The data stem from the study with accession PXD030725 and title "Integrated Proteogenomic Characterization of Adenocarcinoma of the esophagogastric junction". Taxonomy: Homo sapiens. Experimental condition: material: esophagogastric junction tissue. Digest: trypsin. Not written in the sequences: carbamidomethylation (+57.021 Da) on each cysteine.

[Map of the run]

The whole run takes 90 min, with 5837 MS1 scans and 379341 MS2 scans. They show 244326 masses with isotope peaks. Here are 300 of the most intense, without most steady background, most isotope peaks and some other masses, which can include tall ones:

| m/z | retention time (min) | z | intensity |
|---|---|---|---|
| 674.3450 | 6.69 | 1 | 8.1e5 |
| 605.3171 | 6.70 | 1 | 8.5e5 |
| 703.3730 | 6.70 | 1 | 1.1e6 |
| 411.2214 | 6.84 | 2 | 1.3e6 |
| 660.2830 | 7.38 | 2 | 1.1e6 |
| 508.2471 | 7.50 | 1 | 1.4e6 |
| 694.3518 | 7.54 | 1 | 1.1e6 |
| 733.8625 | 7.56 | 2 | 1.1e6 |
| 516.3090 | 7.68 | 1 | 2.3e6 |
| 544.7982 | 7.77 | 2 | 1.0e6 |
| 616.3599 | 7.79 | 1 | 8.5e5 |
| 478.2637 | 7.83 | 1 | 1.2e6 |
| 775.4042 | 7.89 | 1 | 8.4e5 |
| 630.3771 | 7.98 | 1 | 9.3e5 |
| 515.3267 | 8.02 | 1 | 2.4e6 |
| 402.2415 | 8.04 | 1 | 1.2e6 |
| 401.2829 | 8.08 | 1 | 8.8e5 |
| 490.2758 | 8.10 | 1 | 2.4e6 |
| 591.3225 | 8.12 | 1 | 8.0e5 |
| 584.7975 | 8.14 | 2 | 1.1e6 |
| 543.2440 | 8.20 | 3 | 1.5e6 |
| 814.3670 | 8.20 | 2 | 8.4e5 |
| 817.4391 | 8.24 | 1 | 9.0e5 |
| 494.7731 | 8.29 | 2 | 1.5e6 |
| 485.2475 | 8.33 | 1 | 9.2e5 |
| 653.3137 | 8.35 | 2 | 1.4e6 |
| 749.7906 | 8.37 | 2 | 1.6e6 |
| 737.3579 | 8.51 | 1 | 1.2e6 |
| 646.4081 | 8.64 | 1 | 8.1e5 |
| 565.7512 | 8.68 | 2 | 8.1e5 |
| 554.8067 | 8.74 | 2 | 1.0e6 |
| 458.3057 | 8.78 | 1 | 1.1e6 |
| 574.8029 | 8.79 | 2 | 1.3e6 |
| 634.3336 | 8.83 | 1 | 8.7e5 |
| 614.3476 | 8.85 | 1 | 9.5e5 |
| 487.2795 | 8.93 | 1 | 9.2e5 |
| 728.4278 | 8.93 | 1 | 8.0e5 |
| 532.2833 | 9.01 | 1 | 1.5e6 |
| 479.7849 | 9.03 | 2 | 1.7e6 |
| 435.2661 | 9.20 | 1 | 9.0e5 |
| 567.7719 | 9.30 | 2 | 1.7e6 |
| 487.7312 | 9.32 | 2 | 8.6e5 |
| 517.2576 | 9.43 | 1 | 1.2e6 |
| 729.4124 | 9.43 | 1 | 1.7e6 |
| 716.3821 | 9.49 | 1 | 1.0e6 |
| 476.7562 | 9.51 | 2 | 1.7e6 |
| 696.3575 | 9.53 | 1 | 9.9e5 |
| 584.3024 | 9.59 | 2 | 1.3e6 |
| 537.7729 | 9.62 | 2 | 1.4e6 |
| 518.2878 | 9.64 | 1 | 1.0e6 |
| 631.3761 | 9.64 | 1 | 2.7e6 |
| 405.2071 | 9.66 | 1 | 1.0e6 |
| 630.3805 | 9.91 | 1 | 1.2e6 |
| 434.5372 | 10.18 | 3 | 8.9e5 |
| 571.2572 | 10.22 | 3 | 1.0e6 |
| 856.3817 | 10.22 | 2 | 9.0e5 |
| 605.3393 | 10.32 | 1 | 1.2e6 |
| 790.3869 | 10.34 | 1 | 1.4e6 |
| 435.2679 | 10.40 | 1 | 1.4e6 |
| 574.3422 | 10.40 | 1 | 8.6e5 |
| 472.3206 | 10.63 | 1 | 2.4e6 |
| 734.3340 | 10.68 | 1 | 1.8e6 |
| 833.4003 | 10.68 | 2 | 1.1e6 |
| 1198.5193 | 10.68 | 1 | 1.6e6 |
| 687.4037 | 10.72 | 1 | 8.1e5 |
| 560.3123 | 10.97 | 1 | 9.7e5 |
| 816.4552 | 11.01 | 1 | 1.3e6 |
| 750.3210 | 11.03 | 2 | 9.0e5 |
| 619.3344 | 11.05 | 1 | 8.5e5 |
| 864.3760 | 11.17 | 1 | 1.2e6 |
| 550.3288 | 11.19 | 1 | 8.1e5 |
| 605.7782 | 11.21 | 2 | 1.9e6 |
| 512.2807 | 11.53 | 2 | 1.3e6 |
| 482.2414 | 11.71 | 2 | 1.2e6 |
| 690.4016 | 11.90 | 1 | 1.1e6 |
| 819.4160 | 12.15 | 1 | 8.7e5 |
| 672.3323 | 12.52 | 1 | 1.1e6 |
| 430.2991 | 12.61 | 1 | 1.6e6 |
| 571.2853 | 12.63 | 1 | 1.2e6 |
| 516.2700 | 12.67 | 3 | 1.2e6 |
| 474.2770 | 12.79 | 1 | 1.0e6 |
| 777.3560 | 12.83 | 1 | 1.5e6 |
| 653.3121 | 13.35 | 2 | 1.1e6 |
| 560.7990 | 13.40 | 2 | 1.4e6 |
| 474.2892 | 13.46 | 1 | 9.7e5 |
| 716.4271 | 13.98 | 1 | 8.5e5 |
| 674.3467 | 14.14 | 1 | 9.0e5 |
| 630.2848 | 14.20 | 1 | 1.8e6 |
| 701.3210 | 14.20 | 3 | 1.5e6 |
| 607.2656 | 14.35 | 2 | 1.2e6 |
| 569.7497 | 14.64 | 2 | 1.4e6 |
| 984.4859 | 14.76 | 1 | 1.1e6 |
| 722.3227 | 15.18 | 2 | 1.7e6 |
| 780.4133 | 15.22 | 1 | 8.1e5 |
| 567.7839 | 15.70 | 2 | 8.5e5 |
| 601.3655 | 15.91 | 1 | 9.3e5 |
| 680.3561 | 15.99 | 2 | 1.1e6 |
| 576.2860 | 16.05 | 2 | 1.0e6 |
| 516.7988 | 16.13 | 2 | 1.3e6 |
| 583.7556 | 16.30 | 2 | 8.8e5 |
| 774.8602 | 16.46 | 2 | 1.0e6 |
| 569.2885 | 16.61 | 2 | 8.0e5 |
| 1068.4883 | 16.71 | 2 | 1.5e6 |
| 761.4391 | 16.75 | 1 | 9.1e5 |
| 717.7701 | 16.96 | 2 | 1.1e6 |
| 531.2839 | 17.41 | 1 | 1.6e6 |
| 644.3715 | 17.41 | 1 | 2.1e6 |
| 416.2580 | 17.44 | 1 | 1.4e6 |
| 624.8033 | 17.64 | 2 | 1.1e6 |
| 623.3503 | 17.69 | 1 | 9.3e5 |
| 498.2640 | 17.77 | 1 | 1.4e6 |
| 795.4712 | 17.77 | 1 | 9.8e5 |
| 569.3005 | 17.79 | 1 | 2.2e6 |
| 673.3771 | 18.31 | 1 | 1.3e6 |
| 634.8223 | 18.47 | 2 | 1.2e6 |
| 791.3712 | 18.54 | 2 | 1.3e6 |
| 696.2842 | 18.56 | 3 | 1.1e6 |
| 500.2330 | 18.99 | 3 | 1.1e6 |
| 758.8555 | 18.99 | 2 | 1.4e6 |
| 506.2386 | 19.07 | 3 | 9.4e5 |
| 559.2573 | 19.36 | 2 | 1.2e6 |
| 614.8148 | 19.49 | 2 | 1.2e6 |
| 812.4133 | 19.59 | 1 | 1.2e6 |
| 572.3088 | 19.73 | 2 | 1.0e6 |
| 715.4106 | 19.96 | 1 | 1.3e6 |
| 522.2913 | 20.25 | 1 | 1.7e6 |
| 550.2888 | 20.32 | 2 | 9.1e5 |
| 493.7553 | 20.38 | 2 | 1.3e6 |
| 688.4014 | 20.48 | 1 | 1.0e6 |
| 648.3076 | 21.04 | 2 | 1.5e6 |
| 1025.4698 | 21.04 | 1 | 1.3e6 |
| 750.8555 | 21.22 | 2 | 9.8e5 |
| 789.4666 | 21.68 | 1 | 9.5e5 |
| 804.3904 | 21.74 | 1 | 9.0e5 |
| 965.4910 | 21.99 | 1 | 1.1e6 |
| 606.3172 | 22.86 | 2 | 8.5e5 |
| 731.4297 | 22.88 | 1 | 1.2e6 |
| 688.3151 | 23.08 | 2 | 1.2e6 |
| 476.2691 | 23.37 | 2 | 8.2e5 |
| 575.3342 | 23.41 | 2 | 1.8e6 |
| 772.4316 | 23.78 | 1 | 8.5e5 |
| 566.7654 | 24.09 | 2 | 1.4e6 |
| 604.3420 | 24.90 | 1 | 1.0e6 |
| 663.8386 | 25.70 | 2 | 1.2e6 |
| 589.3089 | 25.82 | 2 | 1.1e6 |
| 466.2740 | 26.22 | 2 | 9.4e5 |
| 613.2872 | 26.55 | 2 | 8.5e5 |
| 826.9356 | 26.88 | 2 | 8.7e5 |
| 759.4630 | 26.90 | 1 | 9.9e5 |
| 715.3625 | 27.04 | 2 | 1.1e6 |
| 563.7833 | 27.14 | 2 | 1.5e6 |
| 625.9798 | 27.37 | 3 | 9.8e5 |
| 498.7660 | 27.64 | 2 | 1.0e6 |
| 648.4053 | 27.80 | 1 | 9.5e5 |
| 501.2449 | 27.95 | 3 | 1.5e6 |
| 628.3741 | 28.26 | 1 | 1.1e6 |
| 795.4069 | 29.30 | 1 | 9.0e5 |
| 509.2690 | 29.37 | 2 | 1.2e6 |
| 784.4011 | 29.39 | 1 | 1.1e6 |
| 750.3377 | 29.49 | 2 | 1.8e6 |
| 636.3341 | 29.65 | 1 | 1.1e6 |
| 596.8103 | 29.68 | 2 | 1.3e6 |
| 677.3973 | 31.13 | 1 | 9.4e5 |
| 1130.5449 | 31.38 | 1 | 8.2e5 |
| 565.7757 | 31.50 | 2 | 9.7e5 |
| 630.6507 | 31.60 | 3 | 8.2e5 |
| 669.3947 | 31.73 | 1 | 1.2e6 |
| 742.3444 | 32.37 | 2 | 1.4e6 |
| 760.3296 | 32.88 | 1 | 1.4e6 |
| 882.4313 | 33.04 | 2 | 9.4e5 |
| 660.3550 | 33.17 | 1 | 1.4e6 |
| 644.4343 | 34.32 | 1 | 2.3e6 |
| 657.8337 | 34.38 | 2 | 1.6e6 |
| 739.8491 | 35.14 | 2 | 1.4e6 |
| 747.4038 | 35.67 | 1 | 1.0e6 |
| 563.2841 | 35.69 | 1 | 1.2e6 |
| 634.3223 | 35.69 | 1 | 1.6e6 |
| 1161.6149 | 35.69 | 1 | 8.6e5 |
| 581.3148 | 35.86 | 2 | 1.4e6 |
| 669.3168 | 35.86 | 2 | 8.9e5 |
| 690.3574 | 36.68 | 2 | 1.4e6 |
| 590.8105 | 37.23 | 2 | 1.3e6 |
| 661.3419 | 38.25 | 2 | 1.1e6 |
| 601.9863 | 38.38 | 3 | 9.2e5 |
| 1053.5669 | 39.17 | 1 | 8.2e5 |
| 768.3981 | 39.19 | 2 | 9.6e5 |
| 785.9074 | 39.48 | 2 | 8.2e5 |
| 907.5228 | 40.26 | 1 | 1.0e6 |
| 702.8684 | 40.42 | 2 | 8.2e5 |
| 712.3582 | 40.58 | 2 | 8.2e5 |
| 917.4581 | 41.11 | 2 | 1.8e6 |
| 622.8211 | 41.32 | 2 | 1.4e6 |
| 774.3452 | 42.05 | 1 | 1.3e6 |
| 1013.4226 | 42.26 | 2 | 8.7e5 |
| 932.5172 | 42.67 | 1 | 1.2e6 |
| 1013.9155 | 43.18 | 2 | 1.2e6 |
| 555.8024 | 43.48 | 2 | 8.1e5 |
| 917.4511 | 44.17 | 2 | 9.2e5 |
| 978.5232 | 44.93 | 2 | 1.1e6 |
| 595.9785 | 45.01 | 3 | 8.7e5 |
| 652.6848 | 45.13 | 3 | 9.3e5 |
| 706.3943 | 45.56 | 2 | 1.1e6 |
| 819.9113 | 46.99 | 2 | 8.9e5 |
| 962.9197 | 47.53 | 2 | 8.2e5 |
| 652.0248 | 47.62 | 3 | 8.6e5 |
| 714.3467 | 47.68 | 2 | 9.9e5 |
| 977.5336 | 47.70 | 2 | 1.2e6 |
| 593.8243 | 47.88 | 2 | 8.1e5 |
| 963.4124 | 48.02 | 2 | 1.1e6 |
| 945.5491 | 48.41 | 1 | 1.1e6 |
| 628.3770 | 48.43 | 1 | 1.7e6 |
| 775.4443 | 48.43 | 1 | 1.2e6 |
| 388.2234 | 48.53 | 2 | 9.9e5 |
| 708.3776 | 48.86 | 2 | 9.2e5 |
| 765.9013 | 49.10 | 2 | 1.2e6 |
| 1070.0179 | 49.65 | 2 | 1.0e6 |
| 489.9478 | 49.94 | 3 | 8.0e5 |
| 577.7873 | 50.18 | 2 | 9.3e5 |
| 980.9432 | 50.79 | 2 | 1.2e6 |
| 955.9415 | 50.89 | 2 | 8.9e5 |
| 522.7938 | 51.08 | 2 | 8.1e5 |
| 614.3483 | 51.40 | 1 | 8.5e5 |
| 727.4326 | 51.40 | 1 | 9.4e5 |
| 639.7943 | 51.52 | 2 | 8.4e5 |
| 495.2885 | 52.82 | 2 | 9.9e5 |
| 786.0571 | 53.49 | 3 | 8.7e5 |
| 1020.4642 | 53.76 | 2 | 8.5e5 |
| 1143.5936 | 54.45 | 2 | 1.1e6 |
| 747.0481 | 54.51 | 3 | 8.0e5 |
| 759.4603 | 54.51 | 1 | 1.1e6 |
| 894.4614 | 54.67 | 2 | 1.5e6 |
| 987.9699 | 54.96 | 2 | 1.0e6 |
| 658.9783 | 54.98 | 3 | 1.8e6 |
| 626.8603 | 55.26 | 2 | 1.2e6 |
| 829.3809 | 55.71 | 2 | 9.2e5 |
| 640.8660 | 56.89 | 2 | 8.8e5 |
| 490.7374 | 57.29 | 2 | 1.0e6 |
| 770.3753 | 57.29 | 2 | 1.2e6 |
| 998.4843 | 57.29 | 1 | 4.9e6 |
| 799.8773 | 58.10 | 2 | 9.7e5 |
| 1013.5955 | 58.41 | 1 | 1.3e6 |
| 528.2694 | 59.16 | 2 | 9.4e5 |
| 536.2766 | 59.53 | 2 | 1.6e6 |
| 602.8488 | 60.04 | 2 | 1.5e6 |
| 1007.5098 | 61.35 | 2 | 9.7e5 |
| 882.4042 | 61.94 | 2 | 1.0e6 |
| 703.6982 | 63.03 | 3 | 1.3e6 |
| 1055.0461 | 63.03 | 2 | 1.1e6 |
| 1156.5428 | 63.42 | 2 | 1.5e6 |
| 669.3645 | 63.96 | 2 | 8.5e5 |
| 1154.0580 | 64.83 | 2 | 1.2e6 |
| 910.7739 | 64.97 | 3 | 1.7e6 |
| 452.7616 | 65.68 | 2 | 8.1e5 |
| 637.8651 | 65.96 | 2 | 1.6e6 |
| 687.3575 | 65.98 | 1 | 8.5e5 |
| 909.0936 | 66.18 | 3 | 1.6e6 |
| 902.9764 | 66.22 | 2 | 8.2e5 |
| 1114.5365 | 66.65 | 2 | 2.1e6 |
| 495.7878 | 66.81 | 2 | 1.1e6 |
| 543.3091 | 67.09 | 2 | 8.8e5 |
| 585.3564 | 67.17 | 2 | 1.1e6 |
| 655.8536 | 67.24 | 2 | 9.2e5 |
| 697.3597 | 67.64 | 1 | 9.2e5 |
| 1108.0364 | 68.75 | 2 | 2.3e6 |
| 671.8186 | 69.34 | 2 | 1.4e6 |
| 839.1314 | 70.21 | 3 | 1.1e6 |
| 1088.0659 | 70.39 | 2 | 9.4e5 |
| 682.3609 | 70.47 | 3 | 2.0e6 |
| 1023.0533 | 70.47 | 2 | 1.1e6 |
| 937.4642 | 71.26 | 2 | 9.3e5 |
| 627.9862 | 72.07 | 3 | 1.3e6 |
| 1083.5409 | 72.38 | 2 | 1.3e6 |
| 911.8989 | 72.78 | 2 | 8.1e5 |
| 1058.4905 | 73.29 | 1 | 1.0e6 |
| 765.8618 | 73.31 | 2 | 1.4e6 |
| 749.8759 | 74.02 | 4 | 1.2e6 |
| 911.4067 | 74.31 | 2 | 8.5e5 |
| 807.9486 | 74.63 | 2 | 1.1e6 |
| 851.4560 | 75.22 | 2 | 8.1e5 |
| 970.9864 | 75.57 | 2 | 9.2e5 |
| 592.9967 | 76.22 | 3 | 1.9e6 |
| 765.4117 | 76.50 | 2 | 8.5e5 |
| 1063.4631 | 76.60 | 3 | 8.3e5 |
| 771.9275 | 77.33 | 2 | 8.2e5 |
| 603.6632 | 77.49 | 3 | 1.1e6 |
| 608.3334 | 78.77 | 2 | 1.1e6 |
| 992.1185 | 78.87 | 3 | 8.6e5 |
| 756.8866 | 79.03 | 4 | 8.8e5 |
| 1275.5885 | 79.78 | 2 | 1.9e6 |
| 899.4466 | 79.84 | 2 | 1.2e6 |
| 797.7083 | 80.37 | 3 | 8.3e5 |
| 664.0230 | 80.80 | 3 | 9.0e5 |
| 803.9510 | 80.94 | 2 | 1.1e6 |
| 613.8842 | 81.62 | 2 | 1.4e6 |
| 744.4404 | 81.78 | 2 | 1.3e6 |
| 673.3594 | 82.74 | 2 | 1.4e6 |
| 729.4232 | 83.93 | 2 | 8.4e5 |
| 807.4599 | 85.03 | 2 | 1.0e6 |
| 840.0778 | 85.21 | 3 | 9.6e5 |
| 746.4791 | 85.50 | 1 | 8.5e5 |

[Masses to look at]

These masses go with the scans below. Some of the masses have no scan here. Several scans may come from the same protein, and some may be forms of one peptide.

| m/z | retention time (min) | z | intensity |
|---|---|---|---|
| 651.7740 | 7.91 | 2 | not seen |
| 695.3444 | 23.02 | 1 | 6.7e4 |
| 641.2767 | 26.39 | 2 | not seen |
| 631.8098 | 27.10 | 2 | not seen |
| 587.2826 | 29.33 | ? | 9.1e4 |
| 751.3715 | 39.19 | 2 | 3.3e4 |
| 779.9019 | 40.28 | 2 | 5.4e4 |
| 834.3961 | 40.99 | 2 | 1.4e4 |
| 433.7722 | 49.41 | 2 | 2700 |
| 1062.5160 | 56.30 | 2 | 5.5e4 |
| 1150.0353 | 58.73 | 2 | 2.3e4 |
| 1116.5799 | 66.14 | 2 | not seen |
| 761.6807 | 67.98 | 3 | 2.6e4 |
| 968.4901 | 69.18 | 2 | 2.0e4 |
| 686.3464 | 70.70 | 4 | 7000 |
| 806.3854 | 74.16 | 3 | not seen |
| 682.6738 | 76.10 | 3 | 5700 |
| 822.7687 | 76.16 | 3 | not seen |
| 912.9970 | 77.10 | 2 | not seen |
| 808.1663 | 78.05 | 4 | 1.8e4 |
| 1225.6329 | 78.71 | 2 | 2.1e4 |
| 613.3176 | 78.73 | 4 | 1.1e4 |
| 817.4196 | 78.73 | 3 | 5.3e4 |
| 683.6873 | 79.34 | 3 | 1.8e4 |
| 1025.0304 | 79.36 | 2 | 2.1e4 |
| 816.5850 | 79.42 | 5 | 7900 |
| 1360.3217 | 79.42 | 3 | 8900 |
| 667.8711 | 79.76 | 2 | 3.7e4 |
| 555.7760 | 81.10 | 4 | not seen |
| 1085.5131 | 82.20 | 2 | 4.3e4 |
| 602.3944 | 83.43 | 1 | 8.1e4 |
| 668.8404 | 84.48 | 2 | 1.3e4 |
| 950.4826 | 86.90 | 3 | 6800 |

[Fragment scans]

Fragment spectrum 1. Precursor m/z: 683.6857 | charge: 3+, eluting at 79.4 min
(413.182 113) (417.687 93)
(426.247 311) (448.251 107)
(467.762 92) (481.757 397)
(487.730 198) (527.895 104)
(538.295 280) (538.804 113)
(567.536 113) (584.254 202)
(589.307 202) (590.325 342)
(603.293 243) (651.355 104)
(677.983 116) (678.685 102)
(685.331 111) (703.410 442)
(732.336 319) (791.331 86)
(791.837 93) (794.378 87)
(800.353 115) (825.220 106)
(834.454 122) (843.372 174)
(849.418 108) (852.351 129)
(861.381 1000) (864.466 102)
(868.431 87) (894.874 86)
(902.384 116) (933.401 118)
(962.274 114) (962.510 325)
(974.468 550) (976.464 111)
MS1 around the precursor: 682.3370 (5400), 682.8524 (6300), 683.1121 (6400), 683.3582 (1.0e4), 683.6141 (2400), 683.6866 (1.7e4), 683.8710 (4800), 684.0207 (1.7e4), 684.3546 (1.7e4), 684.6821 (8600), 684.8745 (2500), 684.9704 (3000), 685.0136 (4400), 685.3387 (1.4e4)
Best candidate: PLHELIMQLLEETPEEK, 0.99
Protein: Platelet-activating factor acetylhydrolase IB subunit alpha2 (PAFAH1B2, P68402)
Peak annotations:
b8^2	481.76
y8^2	487.73
b9^2	538.30
b5	590.33
y5	603.29
b6	703.41
y6	732.34
b7	834.45
y7-18	843.37
y7	861.38
b8	962.51
y8	974.47

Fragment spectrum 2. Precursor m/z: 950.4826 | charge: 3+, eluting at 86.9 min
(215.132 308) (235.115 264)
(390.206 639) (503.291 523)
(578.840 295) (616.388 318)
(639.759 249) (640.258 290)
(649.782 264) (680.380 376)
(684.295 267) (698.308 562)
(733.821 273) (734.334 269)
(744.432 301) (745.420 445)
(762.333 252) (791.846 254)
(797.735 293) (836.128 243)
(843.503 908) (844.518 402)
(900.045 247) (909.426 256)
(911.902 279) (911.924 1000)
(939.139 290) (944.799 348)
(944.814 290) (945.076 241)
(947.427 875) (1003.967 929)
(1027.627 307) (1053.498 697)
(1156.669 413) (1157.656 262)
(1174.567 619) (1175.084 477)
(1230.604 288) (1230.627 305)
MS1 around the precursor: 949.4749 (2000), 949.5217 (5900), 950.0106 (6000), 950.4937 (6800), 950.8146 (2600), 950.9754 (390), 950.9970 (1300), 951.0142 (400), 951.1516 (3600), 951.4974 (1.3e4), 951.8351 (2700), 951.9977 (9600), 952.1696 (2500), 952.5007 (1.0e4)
Best candidate: VGTNNHENTAEEVAGGIEAIVQLINTR, 0.90
Protein: Platelet-activating factor acetylhydrolase IB subunit alpha2 (PAFAH1B2, P68402)
Peak annotations:
y3	390.21
y4	503.29
y10^2	578.84
y5	616.39
b12-18^2	639.76
b12-17^2	640.26
b13^2	698.31
b14^2	733.82
b7-18	734.33
y6	744.43
b15^2	762.33
y7	843.50
b18^2	911.92
prec-17^3	944.81
b19^2	947.43
b20^2	1003.97
y9	1027.63
b21^2	1053.50
y10	1156.67
b24^2	1230.63

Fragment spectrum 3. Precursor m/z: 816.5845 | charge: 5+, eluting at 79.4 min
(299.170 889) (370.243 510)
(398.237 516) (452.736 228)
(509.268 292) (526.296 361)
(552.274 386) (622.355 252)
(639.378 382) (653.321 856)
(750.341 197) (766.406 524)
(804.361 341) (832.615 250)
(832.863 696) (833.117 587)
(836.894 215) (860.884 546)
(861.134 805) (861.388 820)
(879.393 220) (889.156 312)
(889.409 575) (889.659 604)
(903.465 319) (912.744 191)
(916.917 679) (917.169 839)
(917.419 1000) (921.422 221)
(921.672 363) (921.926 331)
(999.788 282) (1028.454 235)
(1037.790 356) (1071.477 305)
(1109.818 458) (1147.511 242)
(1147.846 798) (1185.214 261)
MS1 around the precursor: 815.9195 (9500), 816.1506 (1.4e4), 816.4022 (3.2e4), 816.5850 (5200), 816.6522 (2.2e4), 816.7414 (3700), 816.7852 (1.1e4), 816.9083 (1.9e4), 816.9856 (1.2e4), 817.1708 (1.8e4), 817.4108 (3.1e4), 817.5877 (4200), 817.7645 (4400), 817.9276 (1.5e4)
Best candidate: LANVQLLDTDGGFVHSDGAISCHDMFDFLHLTGGGYAK, 0.90
Protein: Platelet-activating factor acetylhydrolase IB subunit alpha2 (PAFAH1B2, P68402)
Peak annotations:
b3	299.17
a4	370.24
b4	398.24
b5-17	509.27
b5	526.30
y6	552.27
b6-17	622.36
b6	639.38
y7	653.32
y8	766.41
y24^3	879.39
y9	903.47
y18^2	1028.45
y29^3	1037.79
y30^3	1071.48
y31^3	1109.82
y32^3	1147.51
y32^3 iso1	1147.85
y33^3	1185.21

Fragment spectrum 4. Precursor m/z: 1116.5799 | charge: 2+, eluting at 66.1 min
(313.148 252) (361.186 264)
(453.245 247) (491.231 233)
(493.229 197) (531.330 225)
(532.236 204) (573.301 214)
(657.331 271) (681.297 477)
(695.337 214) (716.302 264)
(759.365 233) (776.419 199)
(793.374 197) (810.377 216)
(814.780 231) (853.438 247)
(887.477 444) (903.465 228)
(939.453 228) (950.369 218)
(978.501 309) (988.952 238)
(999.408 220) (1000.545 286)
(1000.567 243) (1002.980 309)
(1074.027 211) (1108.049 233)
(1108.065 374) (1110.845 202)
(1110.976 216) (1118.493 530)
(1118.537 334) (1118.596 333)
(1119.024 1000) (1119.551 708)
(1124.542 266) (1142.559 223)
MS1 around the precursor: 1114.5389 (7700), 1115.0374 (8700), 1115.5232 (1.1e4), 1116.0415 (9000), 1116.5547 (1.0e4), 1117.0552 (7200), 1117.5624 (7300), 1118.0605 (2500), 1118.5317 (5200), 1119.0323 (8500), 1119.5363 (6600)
Best candidate: YLMASDPNLQVLGAAYIQHK, 0.60
Protein: Plakophilin-3 (PKP3, Q9Y446), if the peptide is right
Peak annotations:
b6	681.30
y8	887.48
y18^2	978.50
y9	1000.57
prec-17^2	1108.07

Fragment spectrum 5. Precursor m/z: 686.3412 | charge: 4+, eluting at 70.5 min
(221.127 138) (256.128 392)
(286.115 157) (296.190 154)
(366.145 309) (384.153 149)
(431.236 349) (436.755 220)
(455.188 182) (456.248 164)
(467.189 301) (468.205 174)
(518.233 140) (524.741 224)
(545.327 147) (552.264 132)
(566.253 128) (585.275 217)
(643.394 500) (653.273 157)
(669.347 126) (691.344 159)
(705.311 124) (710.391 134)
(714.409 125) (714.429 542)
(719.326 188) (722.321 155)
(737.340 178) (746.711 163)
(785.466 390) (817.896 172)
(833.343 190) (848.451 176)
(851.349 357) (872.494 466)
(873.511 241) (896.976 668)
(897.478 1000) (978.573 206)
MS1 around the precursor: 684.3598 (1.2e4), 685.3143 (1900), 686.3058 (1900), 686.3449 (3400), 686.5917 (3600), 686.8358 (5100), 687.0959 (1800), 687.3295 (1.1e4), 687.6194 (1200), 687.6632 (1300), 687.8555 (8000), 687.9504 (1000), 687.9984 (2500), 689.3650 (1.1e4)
Best candidate: W(diox)FTPASEVPLCGHATLASAAVLFHK, 0.40
Protein: Phenazine biosynthesis-like domain-containing protein (PBLD, P30039), if the peptide is right
Peak annotations:
internal-PAS	256.13
b2	366.15
y3	431.24
y8^2	436.76
b3	467.19
internal-LCGH	468.21
y5	643.39
y6	714.43
b6	722.32
y7	785.47
b7-18	833.34
y16^2	848.45
b7	851.35
y8	872.49
y17^2	896.98
y17^2 iso1	897.48

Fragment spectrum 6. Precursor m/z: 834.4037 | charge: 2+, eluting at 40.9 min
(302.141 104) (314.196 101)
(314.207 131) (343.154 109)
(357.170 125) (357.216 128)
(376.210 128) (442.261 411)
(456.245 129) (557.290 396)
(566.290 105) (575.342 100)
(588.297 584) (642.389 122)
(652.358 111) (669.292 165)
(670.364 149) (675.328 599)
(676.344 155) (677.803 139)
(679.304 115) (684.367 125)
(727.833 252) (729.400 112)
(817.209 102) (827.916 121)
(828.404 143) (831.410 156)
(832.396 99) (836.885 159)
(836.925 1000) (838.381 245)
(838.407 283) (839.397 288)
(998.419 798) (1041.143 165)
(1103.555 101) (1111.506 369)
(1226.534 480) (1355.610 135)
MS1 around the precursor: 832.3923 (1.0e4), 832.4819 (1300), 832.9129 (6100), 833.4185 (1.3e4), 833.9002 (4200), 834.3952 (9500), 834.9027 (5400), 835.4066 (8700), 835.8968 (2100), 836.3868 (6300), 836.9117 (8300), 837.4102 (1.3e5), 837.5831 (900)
Best candidate: TLVQDICYSPDTQK, 0.99
Protein: Phenazine biosynthesis-like domain-containing protein (PBLD, P30039)
Peak annotations:
b3	314.21
b4	442.26
internal-LVQD	456.25
b5	557.29
y5	588.30
b6-18	652.36
y11-17^2	669.29
y6	675.33
y11^2	677.80
y8	998.42
y9	1111.51
y10	1226.53

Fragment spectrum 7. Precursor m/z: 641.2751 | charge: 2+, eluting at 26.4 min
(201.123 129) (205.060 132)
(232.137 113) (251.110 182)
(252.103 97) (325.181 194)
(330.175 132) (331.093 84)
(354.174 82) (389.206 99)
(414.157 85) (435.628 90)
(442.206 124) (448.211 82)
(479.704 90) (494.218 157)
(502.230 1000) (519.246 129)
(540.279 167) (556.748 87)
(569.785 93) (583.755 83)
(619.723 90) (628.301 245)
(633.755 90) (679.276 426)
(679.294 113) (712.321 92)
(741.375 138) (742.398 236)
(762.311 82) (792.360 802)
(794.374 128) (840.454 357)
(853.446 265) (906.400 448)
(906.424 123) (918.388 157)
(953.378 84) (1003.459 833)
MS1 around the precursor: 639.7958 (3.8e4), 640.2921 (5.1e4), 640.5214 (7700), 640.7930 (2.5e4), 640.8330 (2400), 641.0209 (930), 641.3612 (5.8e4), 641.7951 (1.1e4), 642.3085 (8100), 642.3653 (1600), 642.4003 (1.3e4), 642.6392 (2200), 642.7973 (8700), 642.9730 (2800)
Best candidate: DYPNICAGTDR, 0.99
Protein: Uridine phosphorylase 1 (UPP1, Q16831)
Peak annotations:
y4	448.21
y9^2	502.23
y5	519.25
y6	679.28
y7	792.36
y8	906.40
y9	1003.46

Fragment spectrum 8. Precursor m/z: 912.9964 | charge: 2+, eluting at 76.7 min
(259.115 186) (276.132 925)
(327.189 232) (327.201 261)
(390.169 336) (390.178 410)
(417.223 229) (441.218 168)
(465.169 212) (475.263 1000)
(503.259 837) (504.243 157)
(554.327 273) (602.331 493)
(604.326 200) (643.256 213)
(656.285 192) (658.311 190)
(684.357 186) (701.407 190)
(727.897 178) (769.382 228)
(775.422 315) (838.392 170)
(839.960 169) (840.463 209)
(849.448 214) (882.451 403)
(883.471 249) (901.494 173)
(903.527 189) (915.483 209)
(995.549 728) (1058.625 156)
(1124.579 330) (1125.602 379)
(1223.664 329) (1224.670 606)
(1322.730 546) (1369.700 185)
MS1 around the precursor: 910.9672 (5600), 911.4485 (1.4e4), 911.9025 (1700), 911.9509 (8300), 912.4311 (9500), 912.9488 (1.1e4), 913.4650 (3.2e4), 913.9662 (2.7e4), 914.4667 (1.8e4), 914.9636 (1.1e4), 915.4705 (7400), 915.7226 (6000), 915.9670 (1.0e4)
Best candidate: FQNIVVEILIENHEK, 0.99
Protein: Rho GTPase-activating protein 10 (ARHGAP10, A1A4S6)
Peak annotations:
b2	276.13
internal-NIV	327.20
b3	390.18
a4	475.26
b4	503.26
b5	602.33
b6	701.41
y6	769.38
b13^2	775.42
b14^2	839.96
b14^2 iso1	840.46
y7	882.45
y8	995.55
y9	1124.58
y10	1223.66
y11	1322.73

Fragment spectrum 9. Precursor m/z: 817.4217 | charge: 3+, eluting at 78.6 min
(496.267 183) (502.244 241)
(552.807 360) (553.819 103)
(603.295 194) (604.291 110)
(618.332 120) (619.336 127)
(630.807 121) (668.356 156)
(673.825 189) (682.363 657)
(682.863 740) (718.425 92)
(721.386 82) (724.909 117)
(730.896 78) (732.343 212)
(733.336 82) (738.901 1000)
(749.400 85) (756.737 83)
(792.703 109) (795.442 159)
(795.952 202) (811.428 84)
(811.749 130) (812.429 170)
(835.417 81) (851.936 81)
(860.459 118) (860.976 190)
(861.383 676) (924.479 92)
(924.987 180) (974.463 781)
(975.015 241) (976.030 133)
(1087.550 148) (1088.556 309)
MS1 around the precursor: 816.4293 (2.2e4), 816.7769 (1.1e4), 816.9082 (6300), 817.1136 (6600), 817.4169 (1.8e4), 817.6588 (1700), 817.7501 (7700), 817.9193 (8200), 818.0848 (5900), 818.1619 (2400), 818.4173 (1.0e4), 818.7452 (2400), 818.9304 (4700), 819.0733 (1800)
Compared with scan 1, this peptide measures about 401.21 Da heavier. The peaks in common include scan 1's y5, y6, y7 and y8. Moved by the same mass, divided by the ion's charge: that scan's b8^2 to 682.36 (b11^2 here), b9^2 to 738.90 (b12^2 here).
Best candidate: ICKPLHELIMQLLEETPEEK, 0.99
Protein: Platelet-activating factor acetylhydrolase IB subunit alpha2 (PAFAH1B2, P68402)
Peak annotations:
b8^2	496.27
y4	502.24
b9^2	552.81
y5	603.30
b10^2	618.33
y11^2	673.83
b11^2	682.36
b11^2 iso1	682.86
y6	732.34
b12^2	738.90
b6	749.40
b13^2	795.44
prec-18^3	811.43
prec-17^3	811.75
b7-18	860.46
y7	861.38
b15^2	924.48
b15^2 iso1	924.99
y8	974.46
b16^2	975.02
y9	1087.55

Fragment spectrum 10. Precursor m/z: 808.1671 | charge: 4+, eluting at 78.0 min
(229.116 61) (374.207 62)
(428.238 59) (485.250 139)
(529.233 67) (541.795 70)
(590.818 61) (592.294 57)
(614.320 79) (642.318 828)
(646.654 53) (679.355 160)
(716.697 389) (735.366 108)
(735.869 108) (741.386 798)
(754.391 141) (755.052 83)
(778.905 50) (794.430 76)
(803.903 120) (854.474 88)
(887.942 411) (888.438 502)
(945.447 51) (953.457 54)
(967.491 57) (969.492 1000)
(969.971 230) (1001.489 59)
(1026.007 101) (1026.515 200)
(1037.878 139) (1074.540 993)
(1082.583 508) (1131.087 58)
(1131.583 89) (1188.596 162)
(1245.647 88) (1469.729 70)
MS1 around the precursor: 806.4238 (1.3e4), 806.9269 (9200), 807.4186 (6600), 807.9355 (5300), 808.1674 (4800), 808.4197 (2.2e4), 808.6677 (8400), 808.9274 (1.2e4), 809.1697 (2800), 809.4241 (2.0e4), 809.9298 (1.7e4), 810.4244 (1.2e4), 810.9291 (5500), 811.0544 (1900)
Best candidate: RAEDGIVLDLPLYPAHPQDFHEVEDLIK, 0.90
Protein: Phenazine biosynthesis-like domain-containing protein (PBLD, P30039)
Peak annotations:
internal-PLY	374.21
b9^2	485.25
b5	529.23
b10^2	541.80
y15^3	592.29
b6	642.32
y16^3	646.65
internal-PLYPAH	679.36
y18^3	716.70
y12^2	735.37
y12^2 iso1	735.87
b7	741.39
y19^3	754.39
y13^2	803.90
b8	854.47
y15^2	887.94
y15^2 iso1	888.44
b9	969.49
y17^2	1026.01
y17^2 iso1	1026.52
y18^2	1074.54
b10	1082.58
y19^2	1131.09
y19^2 iso1	1131.58
y20^2	1188.60
y12	1469.73

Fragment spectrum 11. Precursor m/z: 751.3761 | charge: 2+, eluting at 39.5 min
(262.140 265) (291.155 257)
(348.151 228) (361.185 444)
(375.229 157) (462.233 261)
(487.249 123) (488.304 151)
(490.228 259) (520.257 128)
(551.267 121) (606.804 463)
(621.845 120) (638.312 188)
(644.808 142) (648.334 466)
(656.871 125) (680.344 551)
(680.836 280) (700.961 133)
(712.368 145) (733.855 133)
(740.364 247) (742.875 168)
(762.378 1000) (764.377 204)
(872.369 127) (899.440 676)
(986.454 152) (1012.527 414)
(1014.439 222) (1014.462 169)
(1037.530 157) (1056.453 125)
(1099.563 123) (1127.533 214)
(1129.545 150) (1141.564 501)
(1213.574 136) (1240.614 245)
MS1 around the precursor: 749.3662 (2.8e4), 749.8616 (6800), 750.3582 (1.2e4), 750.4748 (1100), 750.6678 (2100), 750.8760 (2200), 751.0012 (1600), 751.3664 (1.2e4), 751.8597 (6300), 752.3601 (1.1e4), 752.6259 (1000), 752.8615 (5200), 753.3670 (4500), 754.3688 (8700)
Best candidate: AAFAELHNCIIDK, 0.99
Protein: SPATS2-like protein (SPATS2L, Q9NUQ6)
Peak annotations:
y2	262.14
internal-FAE	348.15
b4	361.19
y3	375.23
a5	462.23
y4	488.30
b5	490.23
y10^2	606.80
y5	648.33
y11^2	680.34
b7	740.36
prec-17^2	742.88
y6	762.38
y7	899.44
a9	986.45
y8	1012.53
b9	1014.44
b10	1127.53
y9	1141.56
b11	1240.61

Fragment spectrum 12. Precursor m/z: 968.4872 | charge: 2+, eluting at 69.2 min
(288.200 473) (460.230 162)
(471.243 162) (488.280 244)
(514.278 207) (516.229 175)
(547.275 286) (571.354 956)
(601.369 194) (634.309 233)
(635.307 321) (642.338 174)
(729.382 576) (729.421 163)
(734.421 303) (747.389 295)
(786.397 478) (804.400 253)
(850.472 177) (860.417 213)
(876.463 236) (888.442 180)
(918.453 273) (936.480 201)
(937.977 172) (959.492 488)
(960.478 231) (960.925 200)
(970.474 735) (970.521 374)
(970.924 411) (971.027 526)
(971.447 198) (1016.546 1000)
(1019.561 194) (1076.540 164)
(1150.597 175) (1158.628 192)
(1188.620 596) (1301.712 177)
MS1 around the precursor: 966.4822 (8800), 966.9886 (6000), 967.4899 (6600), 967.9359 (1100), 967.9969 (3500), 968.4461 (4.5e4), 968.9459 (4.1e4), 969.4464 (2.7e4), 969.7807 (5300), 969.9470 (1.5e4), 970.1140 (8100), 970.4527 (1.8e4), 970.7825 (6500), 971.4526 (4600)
Best candidate: LTDLASQMAEM(ox)QLAELR, 0.99
Protein: SPATS2-like protein (SPATS2L, Q9NUQ6)
Peak annotations:
y2	288.20
y4	488.28
b5	514.28
y5	601.37
b7	729.38
y6	729.42
b8	860.42
y7	876.46
prec-64^2	936.48
prec-18^2	959.49
y9	1076.54
Probable co-eluting peptide: EVLEYLGNPANYPVSIR (2+), giving b4 471.24, y5 571.35, b5 634.31, y6 734.42, b6 747.39, b8 918.45, y9 1016.55

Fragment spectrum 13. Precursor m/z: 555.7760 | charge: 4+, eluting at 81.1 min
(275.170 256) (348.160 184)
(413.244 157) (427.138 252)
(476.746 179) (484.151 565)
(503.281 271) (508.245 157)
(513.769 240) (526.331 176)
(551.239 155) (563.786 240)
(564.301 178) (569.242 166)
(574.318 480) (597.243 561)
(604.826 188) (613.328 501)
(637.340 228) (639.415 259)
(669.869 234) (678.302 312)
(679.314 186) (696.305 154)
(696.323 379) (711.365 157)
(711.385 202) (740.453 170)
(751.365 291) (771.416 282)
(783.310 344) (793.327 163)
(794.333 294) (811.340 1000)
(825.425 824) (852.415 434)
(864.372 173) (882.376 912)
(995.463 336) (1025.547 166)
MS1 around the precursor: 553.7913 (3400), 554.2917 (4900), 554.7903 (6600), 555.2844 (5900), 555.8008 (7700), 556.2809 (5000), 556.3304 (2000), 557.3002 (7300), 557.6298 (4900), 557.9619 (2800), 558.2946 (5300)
Best candidate: ECHGLVDALVTSINHALDAGK, 0.99
Protein: Plakophilin-3 (PKP3, Q9Y446)
Peak annotations:
y3	275.17
b3	427.14
y5	503.28
y6	574.32
b5	597.24
y12^2	613.33
y13^2	669.87
b6-18	678.30
b6	696.31
y7	711.39
b7-18	793.33
b7	811.34
y8	825.43
b8-18	864.37
b8	882.38
b9	995.46

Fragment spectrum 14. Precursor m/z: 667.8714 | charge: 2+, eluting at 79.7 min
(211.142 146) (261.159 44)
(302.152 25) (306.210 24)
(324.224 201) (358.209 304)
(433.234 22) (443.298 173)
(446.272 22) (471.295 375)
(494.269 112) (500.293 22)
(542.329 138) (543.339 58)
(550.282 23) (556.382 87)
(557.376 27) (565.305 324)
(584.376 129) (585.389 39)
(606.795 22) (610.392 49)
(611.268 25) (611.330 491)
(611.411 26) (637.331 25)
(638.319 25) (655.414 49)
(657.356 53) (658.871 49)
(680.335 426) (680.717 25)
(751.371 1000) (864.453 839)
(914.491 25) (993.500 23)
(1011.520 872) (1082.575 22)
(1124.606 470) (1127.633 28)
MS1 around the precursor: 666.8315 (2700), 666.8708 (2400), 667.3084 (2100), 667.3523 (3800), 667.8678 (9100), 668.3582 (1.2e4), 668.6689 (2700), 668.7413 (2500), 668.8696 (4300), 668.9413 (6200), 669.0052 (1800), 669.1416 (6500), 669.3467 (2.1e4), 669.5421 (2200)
Best candidate: LPIFIADAFTAR, 0.99
Protein: Phenazine biosynthesis-like domain-containing protein (PBLD, P30039)
Peak annotations:
b2	211.14
internal-IF	261.16
b3	324.22
internal-PIF	358.21
a4	443.30
b4	471.30
y4	494.27
internal-PIFIA	542.33
a5	556.38
y5	565.31
b5	584.38
y11^2	611.33
b6	655.41
internal-PIFIAD	657.36
prec-18^2	658.87
y6	680.34
y7	751.37
y8	864.45
y9-18	993.50
y9	1011.52
y10	1124.61

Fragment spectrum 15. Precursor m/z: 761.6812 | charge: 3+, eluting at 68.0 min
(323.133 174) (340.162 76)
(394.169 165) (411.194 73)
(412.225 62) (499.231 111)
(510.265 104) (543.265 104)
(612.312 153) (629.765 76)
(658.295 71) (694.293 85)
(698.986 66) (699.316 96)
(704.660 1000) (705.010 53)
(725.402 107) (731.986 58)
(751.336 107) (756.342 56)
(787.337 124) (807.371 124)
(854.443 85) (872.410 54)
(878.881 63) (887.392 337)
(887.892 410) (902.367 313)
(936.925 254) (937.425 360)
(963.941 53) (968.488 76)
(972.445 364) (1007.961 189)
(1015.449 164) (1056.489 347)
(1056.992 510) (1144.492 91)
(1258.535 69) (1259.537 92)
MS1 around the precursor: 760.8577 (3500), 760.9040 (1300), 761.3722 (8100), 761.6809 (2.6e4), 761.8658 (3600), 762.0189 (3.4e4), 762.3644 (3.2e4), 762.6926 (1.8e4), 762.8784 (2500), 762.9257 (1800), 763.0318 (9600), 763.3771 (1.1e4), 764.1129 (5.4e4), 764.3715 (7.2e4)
Best candidate: GNPAAVCLLENELDEDMHQK, 0.99
Protein: Phenazine biosynthesis-like domain-containing protein (PBLD, P30039)
Peak annotations:
b4-17	323.13
b4	340.16
y6^2	394.17
b5	411.19
y3	412.23
internal-PAAVC	499.23
b6	510.27
y4	543.27
internal-PAAVCL	612.31
y10^2	629.77
y5	658.30
y11^2	694.29
y18^3	704.66
y6	787.34
y13^2	807.37
y14-17^2	878.88
y14^2	887.39
y14^2 iso1	887.89
y7	902.37
y15^2	936.93
y15^2 iso1	937.43
y16-17^2	963.94
y16^2	972.45
y17^2	1007.96
y8	1015.45
y18^2	1056.49
y18^2 iso1	1056.99
y9	1144.49
y10	1258.54
y10 iso1	1259.54

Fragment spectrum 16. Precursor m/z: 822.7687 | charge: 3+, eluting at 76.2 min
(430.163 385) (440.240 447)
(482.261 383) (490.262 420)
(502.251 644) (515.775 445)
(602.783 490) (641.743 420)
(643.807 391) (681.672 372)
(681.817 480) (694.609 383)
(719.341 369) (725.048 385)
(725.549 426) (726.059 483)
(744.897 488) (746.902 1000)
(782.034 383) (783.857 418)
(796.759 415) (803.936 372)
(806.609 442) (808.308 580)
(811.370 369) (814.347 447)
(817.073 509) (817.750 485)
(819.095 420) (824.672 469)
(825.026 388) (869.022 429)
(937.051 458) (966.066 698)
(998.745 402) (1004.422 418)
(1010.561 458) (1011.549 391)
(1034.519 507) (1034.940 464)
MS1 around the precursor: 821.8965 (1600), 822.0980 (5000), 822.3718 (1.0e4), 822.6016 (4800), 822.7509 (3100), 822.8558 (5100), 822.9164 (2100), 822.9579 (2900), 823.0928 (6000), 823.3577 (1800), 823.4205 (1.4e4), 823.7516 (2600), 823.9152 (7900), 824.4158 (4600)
Best candidate: ICKPLHELIM(ox)QLLEETPEEK, 0.50
Protein: Platelet-activating factor acetylhydrolase IB subunit alpha2 (PAFAH1B2, P68402), if the peptide is right
Peak annotations:
y4	502.25
y11^2	681.82
b12^2	746.90
prec-17^3	817.07

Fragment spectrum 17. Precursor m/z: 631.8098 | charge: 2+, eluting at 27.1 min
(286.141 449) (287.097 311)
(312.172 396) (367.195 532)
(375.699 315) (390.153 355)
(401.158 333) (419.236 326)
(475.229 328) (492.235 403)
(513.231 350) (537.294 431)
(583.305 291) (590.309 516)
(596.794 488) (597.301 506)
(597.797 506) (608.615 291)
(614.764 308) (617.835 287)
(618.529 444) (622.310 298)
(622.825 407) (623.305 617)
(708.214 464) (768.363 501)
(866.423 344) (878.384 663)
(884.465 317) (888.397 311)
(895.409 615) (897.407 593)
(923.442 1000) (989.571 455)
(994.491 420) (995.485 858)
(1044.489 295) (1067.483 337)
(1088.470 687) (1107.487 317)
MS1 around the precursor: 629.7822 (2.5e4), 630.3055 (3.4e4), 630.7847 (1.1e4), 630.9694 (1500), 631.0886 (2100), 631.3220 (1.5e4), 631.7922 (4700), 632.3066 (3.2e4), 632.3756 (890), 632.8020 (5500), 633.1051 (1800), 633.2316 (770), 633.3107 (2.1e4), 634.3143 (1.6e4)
Best candidate: no peptide assigned

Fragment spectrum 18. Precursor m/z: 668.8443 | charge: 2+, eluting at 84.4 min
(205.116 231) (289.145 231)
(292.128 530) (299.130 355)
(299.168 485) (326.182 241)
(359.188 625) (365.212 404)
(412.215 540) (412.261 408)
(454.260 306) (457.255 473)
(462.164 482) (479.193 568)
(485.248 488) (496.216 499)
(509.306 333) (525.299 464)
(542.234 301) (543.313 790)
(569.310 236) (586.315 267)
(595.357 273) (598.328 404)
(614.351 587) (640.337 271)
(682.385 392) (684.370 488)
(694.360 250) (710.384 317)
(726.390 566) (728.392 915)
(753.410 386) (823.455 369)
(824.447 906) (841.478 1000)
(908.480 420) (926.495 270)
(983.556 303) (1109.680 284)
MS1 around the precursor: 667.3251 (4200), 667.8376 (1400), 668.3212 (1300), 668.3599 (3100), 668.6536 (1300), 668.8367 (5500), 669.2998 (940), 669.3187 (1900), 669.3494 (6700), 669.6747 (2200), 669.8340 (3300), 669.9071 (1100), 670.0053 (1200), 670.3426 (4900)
Best candidate: AASSLLANLWQY, 0.90
Protein: Plakophilin-3 (PKP3, Q9Y446)
Peak annotations:
y2-18	292.13
b4-18	299.13
internal-LAN	299.17
b5-18	412.22
y3-17	479.19
internal-ANLW	485.25
y3	496.22
b6-18	525.30
b6	543.31
b7	614.35
b8-18	710.38
b8	728.39
b9-18	823.46
b9-17	824.45
b9	841.48

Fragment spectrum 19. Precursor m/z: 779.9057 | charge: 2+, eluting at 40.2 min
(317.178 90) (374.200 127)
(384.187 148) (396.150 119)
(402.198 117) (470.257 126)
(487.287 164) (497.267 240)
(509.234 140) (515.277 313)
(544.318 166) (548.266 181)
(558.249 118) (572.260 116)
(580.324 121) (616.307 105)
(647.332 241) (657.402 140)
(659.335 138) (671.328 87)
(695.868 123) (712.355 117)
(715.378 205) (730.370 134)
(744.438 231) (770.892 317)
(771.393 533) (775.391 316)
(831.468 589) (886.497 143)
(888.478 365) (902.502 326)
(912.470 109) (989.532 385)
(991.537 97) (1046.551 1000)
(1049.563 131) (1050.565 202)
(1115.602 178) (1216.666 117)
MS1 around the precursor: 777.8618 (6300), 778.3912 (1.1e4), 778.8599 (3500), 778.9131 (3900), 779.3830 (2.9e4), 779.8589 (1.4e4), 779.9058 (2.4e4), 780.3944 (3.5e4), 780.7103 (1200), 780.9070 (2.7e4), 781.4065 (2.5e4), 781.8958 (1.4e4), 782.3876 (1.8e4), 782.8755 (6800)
Best candidate: VNTENLLQVENTGK, 0.99
Protein: Phenazine biosynthesis-like domain-containing protein (PBLD, P30039)
Peak annotations:
y4-17	402.20
internal-ENLL	470.26
y5	548.27
b5	558.25
y6	647.33
b6	671.33
y13^2	730.37
prec-18^2	770.89
prec-17^2	771.39
y7	775.39
y8	888.48
b8	912.47
y10	1115.60

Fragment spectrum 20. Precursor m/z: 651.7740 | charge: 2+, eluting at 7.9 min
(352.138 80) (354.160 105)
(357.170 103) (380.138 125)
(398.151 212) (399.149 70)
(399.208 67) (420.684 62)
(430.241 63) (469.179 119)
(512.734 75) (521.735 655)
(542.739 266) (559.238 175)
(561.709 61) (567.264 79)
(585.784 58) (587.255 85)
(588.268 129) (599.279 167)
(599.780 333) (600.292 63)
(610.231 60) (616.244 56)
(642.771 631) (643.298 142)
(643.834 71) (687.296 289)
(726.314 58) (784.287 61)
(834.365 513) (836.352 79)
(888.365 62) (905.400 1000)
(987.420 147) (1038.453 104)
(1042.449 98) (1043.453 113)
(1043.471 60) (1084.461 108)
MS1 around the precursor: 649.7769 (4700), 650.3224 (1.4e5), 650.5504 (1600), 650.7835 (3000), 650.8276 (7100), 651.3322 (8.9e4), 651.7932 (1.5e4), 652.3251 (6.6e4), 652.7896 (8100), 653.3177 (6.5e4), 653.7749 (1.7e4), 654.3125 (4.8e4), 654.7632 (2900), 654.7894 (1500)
Best candidate: EMHAFQCSHR, 0.99
Protein: Phenazine biosynthesis-like domain-containing protein (PBLD, P30039)
Peak annotations:
b3-18	380.14
b3	398.15
y3	399.21
b4	469.18
y8-18^2	512.73
y8^2	521.74
y4	559.24
y9^2	587.26
b5	616.24
prec-18^2	642.77
y5	687.30
b6-18	726.31
y6	834.37
y7-17	888.37
y7	905.40
y8	1042.45
y8 iso1	1043.45

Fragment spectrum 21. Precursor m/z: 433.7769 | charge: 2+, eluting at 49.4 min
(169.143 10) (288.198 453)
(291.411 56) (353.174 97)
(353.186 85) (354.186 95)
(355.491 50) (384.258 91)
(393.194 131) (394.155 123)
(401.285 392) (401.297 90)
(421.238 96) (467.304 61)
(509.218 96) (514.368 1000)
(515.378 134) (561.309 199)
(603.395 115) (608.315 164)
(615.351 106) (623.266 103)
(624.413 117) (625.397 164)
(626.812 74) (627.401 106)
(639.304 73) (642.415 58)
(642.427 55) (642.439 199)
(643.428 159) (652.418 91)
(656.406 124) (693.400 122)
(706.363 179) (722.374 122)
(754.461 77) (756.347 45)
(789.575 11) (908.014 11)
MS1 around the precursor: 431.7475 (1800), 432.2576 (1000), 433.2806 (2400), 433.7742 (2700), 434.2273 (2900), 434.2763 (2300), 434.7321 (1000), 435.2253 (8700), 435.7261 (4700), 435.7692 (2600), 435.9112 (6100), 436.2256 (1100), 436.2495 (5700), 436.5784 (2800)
Best candidate: unknown

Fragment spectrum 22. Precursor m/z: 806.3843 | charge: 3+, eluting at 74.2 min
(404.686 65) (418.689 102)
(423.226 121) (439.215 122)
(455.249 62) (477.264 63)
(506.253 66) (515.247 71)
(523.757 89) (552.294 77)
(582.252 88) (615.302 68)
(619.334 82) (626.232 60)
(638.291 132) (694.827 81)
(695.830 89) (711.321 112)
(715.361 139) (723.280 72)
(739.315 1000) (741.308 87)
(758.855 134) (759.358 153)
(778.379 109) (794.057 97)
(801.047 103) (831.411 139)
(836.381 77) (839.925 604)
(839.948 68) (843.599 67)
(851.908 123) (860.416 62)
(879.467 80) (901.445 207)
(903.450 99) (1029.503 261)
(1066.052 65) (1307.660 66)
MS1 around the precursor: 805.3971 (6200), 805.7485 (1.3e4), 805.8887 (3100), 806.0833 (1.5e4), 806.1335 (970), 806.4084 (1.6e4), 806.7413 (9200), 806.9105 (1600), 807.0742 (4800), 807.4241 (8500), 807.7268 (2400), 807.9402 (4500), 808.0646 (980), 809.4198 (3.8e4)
Best candidate: NEWKESMQELLQNFYTTQK, 0.60
Protein: Isoform 2 of Kelch-like protein 4 (KLHL4, Q9C0H6-2), if the peptide is right
Peak annotations:
y4	477.26
y8-18^2	506.25
y8^2	515.25
y10-18^2	619.33
b10^2	638.29
b11^2	694.83
b12^2	758.86
b12^2 iso1	759.36
y7	901.45
y8	1029.50

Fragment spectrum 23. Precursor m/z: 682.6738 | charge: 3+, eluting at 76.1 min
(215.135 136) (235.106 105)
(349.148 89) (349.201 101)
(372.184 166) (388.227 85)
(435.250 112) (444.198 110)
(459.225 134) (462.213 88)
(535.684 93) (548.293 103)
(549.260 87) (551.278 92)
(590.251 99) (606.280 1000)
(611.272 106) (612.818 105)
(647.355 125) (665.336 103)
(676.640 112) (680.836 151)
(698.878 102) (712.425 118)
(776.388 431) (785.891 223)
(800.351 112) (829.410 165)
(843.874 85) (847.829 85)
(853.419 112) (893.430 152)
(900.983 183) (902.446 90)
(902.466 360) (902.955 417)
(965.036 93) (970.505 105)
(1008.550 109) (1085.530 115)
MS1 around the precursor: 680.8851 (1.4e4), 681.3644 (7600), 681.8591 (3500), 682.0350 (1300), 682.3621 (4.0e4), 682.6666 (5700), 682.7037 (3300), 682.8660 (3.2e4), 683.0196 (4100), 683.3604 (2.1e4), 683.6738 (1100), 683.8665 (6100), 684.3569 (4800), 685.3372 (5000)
Best candidate: ELFSPLHALN(deam)FGIGGDTTR, 0.75
Protein: Platelet-activating factor acetylhydrolase IB subunit alpha2 (PAFAH1B2, P68402), if the peptide is right
Peak annotations:
a2	215.14
b3-18	372.18
b4-18	459.23
y5	549.26
y6	606.28
y8	776.39
y17-18^2	893.43
y17^2	902.45
b9	1008.55

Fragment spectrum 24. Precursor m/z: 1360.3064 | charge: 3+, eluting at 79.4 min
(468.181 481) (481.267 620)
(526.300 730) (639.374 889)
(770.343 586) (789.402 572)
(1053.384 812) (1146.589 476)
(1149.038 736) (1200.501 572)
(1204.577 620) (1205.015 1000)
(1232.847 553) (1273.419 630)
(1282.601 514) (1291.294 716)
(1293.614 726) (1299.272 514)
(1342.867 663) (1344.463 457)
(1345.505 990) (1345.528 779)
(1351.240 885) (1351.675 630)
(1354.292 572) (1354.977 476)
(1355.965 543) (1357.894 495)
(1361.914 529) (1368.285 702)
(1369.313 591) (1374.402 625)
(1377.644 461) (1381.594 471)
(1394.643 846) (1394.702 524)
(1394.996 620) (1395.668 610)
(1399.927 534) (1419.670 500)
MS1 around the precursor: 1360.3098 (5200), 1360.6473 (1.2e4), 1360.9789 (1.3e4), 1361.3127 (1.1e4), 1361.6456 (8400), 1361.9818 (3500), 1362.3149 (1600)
Best candidate: LANVQLLDTDGGFVHSDGAISCHDMFDFLHLTGGGYAK, 0.60
Protein: Platelet-activating factor acetylhydrolase IB subunit alpha2 (PAFAH1B2, P68402), if the peptide is right
Peak annotations:
b5	526.30
b6	639.37
y11-17	1146.59
y21^2	1149.04
b23^2	1204.58
prec-18^3	1354.29

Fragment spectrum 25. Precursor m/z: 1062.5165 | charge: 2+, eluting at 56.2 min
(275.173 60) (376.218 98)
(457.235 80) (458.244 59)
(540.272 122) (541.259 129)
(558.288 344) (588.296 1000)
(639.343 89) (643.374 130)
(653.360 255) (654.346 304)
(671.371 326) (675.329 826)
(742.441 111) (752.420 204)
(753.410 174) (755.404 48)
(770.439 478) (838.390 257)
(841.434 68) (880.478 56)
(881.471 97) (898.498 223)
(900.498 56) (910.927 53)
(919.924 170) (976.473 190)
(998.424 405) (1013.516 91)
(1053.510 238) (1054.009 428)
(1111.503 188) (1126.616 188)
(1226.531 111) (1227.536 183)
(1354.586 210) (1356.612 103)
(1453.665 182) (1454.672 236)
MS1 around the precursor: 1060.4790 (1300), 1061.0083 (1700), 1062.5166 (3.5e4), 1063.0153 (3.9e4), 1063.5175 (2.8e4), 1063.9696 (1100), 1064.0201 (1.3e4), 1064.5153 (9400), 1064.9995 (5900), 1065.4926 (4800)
Against scan 6, the neutral mass is about 456.23 Da heavier. Shared peaks include that scan's y5, y6, y8, y9 and y10. Shifted by that mass: that scan's b3 to 770.44 (b8 here), b4 to 898.50 (b9 here), b5 to 1013.52 (b10 here).
Best candidate: TAIGNTLVQDICYSPDTQK, 0.99
Protein: Phenazine biosynthesis-like domain-containing protein (PBLD, P30039)
Peak annotations:
y2	275.17
y3	376.22
b5	457.24
b6-18	540.27
b6-17	541.26
b6	558.29
y5	588.30
a7	643.37
b7-18	653.36
b7-17	654.35
b7	671.37
y6	675.33
a8	742.44
b8-18	752.42
b8-17	753.41
b8	770.44
y7	838.39
b9-18	880.48
b9-17	881.47
b9	898.50
y16-18^2	910.93
y16^2	919.92
y17^2	976.47
y8	998.42
b10	1013.52
prec-18^2	1053.51
prec-17^2	1054.01
y9	1111.50
b11	1126.62
y10	1226.53
y11	1354.59
y12	1453.67
y12 iso1	1454.67

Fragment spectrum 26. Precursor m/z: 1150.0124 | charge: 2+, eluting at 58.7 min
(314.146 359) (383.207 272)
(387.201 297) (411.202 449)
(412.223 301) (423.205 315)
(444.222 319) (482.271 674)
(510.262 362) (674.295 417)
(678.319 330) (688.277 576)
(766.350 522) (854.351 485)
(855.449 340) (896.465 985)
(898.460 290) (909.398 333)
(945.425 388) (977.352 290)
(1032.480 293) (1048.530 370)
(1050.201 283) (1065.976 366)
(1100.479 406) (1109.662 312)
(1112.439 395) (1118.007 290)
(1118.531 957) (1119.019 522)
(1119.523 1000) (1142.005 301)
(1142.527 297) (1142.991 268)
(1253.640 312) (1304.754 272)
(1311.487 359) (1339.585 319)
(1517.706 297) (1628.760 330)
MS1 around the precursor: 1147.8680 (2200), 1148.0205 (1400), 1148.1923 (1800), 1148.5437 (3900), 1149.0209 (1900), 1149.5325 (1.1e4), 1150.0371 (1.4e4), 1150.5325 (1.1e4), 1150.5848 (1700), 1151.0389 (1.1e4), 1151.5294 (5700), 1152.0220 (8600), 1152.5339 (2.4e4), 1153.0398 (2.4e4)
Compared with scan 15, the neutral mass is about 15.99 Da heavier. Shared peaks include scan 15's b5, b6 and y3. Shifted by that mass: scan 15's y5 to 674.30.
Best candidate: GNPAAVCLLENELDEDM(ox)HQK, 0.90
Protein: Phenazine biosynthesis-like domain-containing protein (PBLD, P30039)
Peak annotations:
b5	411.20
y3	412.22
a6	482.27
b6	510.26
y5	674.30
b8-17	766.35
b9	896.47

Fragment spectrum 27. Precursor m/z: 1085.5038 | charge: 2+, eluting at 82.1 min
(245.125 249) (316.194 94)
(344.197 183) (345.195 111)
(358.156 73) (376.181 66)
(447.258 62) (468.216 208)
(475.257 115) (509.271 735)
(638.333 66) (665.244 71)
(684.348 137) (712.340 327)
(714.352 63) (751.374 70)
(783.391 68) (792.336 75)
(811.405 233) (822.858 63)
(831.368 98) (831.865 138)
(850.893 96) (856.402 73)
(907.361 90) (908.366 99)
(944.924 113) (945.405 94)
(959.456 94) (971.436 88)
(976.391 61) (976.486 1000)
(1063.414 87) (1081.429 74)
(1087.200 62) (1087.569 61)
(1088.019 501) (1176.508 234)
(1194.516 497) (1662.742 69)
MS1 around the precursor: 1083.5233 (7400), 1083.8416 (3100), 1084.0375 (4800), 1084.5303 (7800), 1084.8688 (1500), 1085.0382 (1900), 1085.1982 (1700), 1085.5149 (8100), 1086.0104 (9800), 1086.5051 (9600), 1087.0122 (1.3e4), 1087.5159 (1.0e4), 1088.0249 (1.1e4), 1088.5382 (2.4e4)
Best candidate: LEDGTEFDSSLPQNQPFVF, 0.90
Protein: Peptidyl-prolyl cis-trans isomerase FKBP2 (FKBP2, P26885)
Peak annotations:
internal-PF	245.13
internal-PFV	344.20
b3	358.16
internal-PQNQ	468.22
y4	509.27
internal-PQNQPF	712.34
y6	751.37
b7	792.34
b8	907.36
b8 iso1	908.37
y8-17	959.46
b9-18	976.39
y8	976.49
b10-18	1063.41
b10	1081.43
b11-18	1176.51
b11	1194.52

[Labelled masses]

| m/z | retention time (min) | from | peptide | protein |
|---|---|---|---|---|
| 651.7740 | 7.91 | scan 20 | EMHAFQCSHR | PBLD |
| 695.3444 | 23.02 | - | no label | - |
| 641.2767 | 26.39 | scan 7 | DYPNICAGTDR | UPP1 |
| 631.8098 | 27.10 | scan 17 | no label | - |
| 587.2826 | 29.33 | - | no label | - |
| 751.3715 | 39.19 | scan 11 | AAFAELHNCIIDK | SPATS2L |
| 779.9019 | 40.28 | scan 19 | VNTENLLQVENTGK | PBLD |
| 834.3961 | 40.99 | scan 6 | TLVQDICYSPDTQK | PBLD |
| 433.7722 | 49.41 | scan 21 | no label | - |
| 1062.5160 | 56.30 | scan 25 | TAIGNTLVQDICYSPDTQK | PBLD |
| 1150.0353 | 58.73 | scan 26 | GNPAAVCLLENELDEDM(ox)HQK | PBLD |
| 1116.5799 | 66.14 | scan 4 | YLMASDPNLQVLGAAYIQHK (uncertain) | PKP3, if the peptide is right |
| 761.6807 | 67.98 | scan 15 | GNPAAVCLLENELDEDMHQK | PBLD |
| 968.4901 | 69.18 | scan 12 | LTDLASQMAEM(ox)QLAELR | SPATS2L |
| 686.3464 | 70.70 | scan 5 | W(diox)FTPASEVPLCGHATLASAAVLFHK (only a guess) | PBLD, if the peptide is right |
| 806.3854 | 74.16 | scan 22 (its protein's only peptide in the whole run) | NEWKESMQELLQNFYTTQK (uncertain) | KLHL4, if the peptide is right (rests on one peptide) |
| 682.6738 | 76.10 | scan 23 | ELFSPLHALN(deam)FGIGGDTTR (uncertain) | PAFAH1B2, if the peptide is right |
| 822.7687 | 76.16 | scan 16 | ICKPLHELIM(ox)QLLEETPEEK (uncertain) | PAFAH1B2, if the peptide is right |
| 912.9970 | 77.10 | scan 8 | FQNIVVEILIENHEK | ARHGAP10 |
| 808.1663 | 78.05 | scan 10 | RAEDGIVLDLPLYPAHPQDFHEVEDLIK | PBLD |
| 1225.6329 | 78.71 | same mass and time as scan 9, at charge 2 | ICKPLHELIMQLLEETPEEK | PAFAH1B2 |
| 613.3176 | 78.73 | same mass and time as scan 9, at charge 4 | ICKPLHELIMQLLEETPEEK | PAFAH1B2 |
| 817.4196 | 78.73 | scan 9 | ICKPLHELIMQLLEETPEEK | PAFAH1B2 |
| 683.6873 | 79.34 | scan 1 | PLHELIMQLLEETPEEK | PAFAH1B2 |
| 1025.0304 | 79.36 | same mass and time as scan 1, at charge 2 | PLHELIMQLLEETPEEK | PAFAH1B2 |
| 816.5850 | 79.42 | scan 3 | LANVQLLDTDGGFVHSDGAISCHDMFDFLHLTGGGYAK | PAFAH1B2 |
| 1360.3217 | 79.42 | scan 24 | LANVQLLDTDGGFVHSDGAISCHDMFDFLHLTGGGYAK (uncertain) | PAFAH1B2, if the peptide is right |
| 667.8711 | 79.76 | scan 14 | LPIFIADAFTAR | PBLD |
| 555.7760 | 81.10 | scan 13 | ECHGLVDALVTSINHALDAGK | PKP3 |
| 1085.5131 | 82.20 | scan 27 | LEDGTEFDSSLPQNQPFVF | FKBP2 |
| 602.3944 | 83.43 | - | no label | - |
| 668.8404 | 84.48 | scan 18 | AASSLLANLWQY | PKP3 |
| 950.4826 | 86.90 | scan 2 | VGTNNHENTAEEVAGGIEAIVQLINTR | PAFAH1B2 |

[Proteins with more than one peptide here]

- Scans 1, 2, 3 and 9: 4 peptides of Platelet-activating factor acetylhydrolase IB subunit alpha2 (PAFAH1B2, P68402). These scans cover residues 102-128 and 167-224 of its 229 residues. Scans 16, 23 and 24 may belong here too.
- Scans 6, 10, 14, 15, 19, 20, 25 and 26: 7 peptides of Phenazine biosynthesis-like domain-containing protein (PBLD, P30039). These scans cover residues 3-14, 18-37, 114-160, 179-192 and 249-258 of its 288 residues. Scan 5 may belong here too.
- Scans 11 and 12: 2 peptides of SPATS2-like protein (SPATS2L, Q9NUQ6). These scans cover residues 255-267 and 299-315 of its 558 residues.
- Scans 13 and 18: 2 peptides of Plakophilin-3 (PKP3, Q9Y446). These scans cover residues 498-518 and 766-777 of its 797 residues. Scan 4 may belong here too.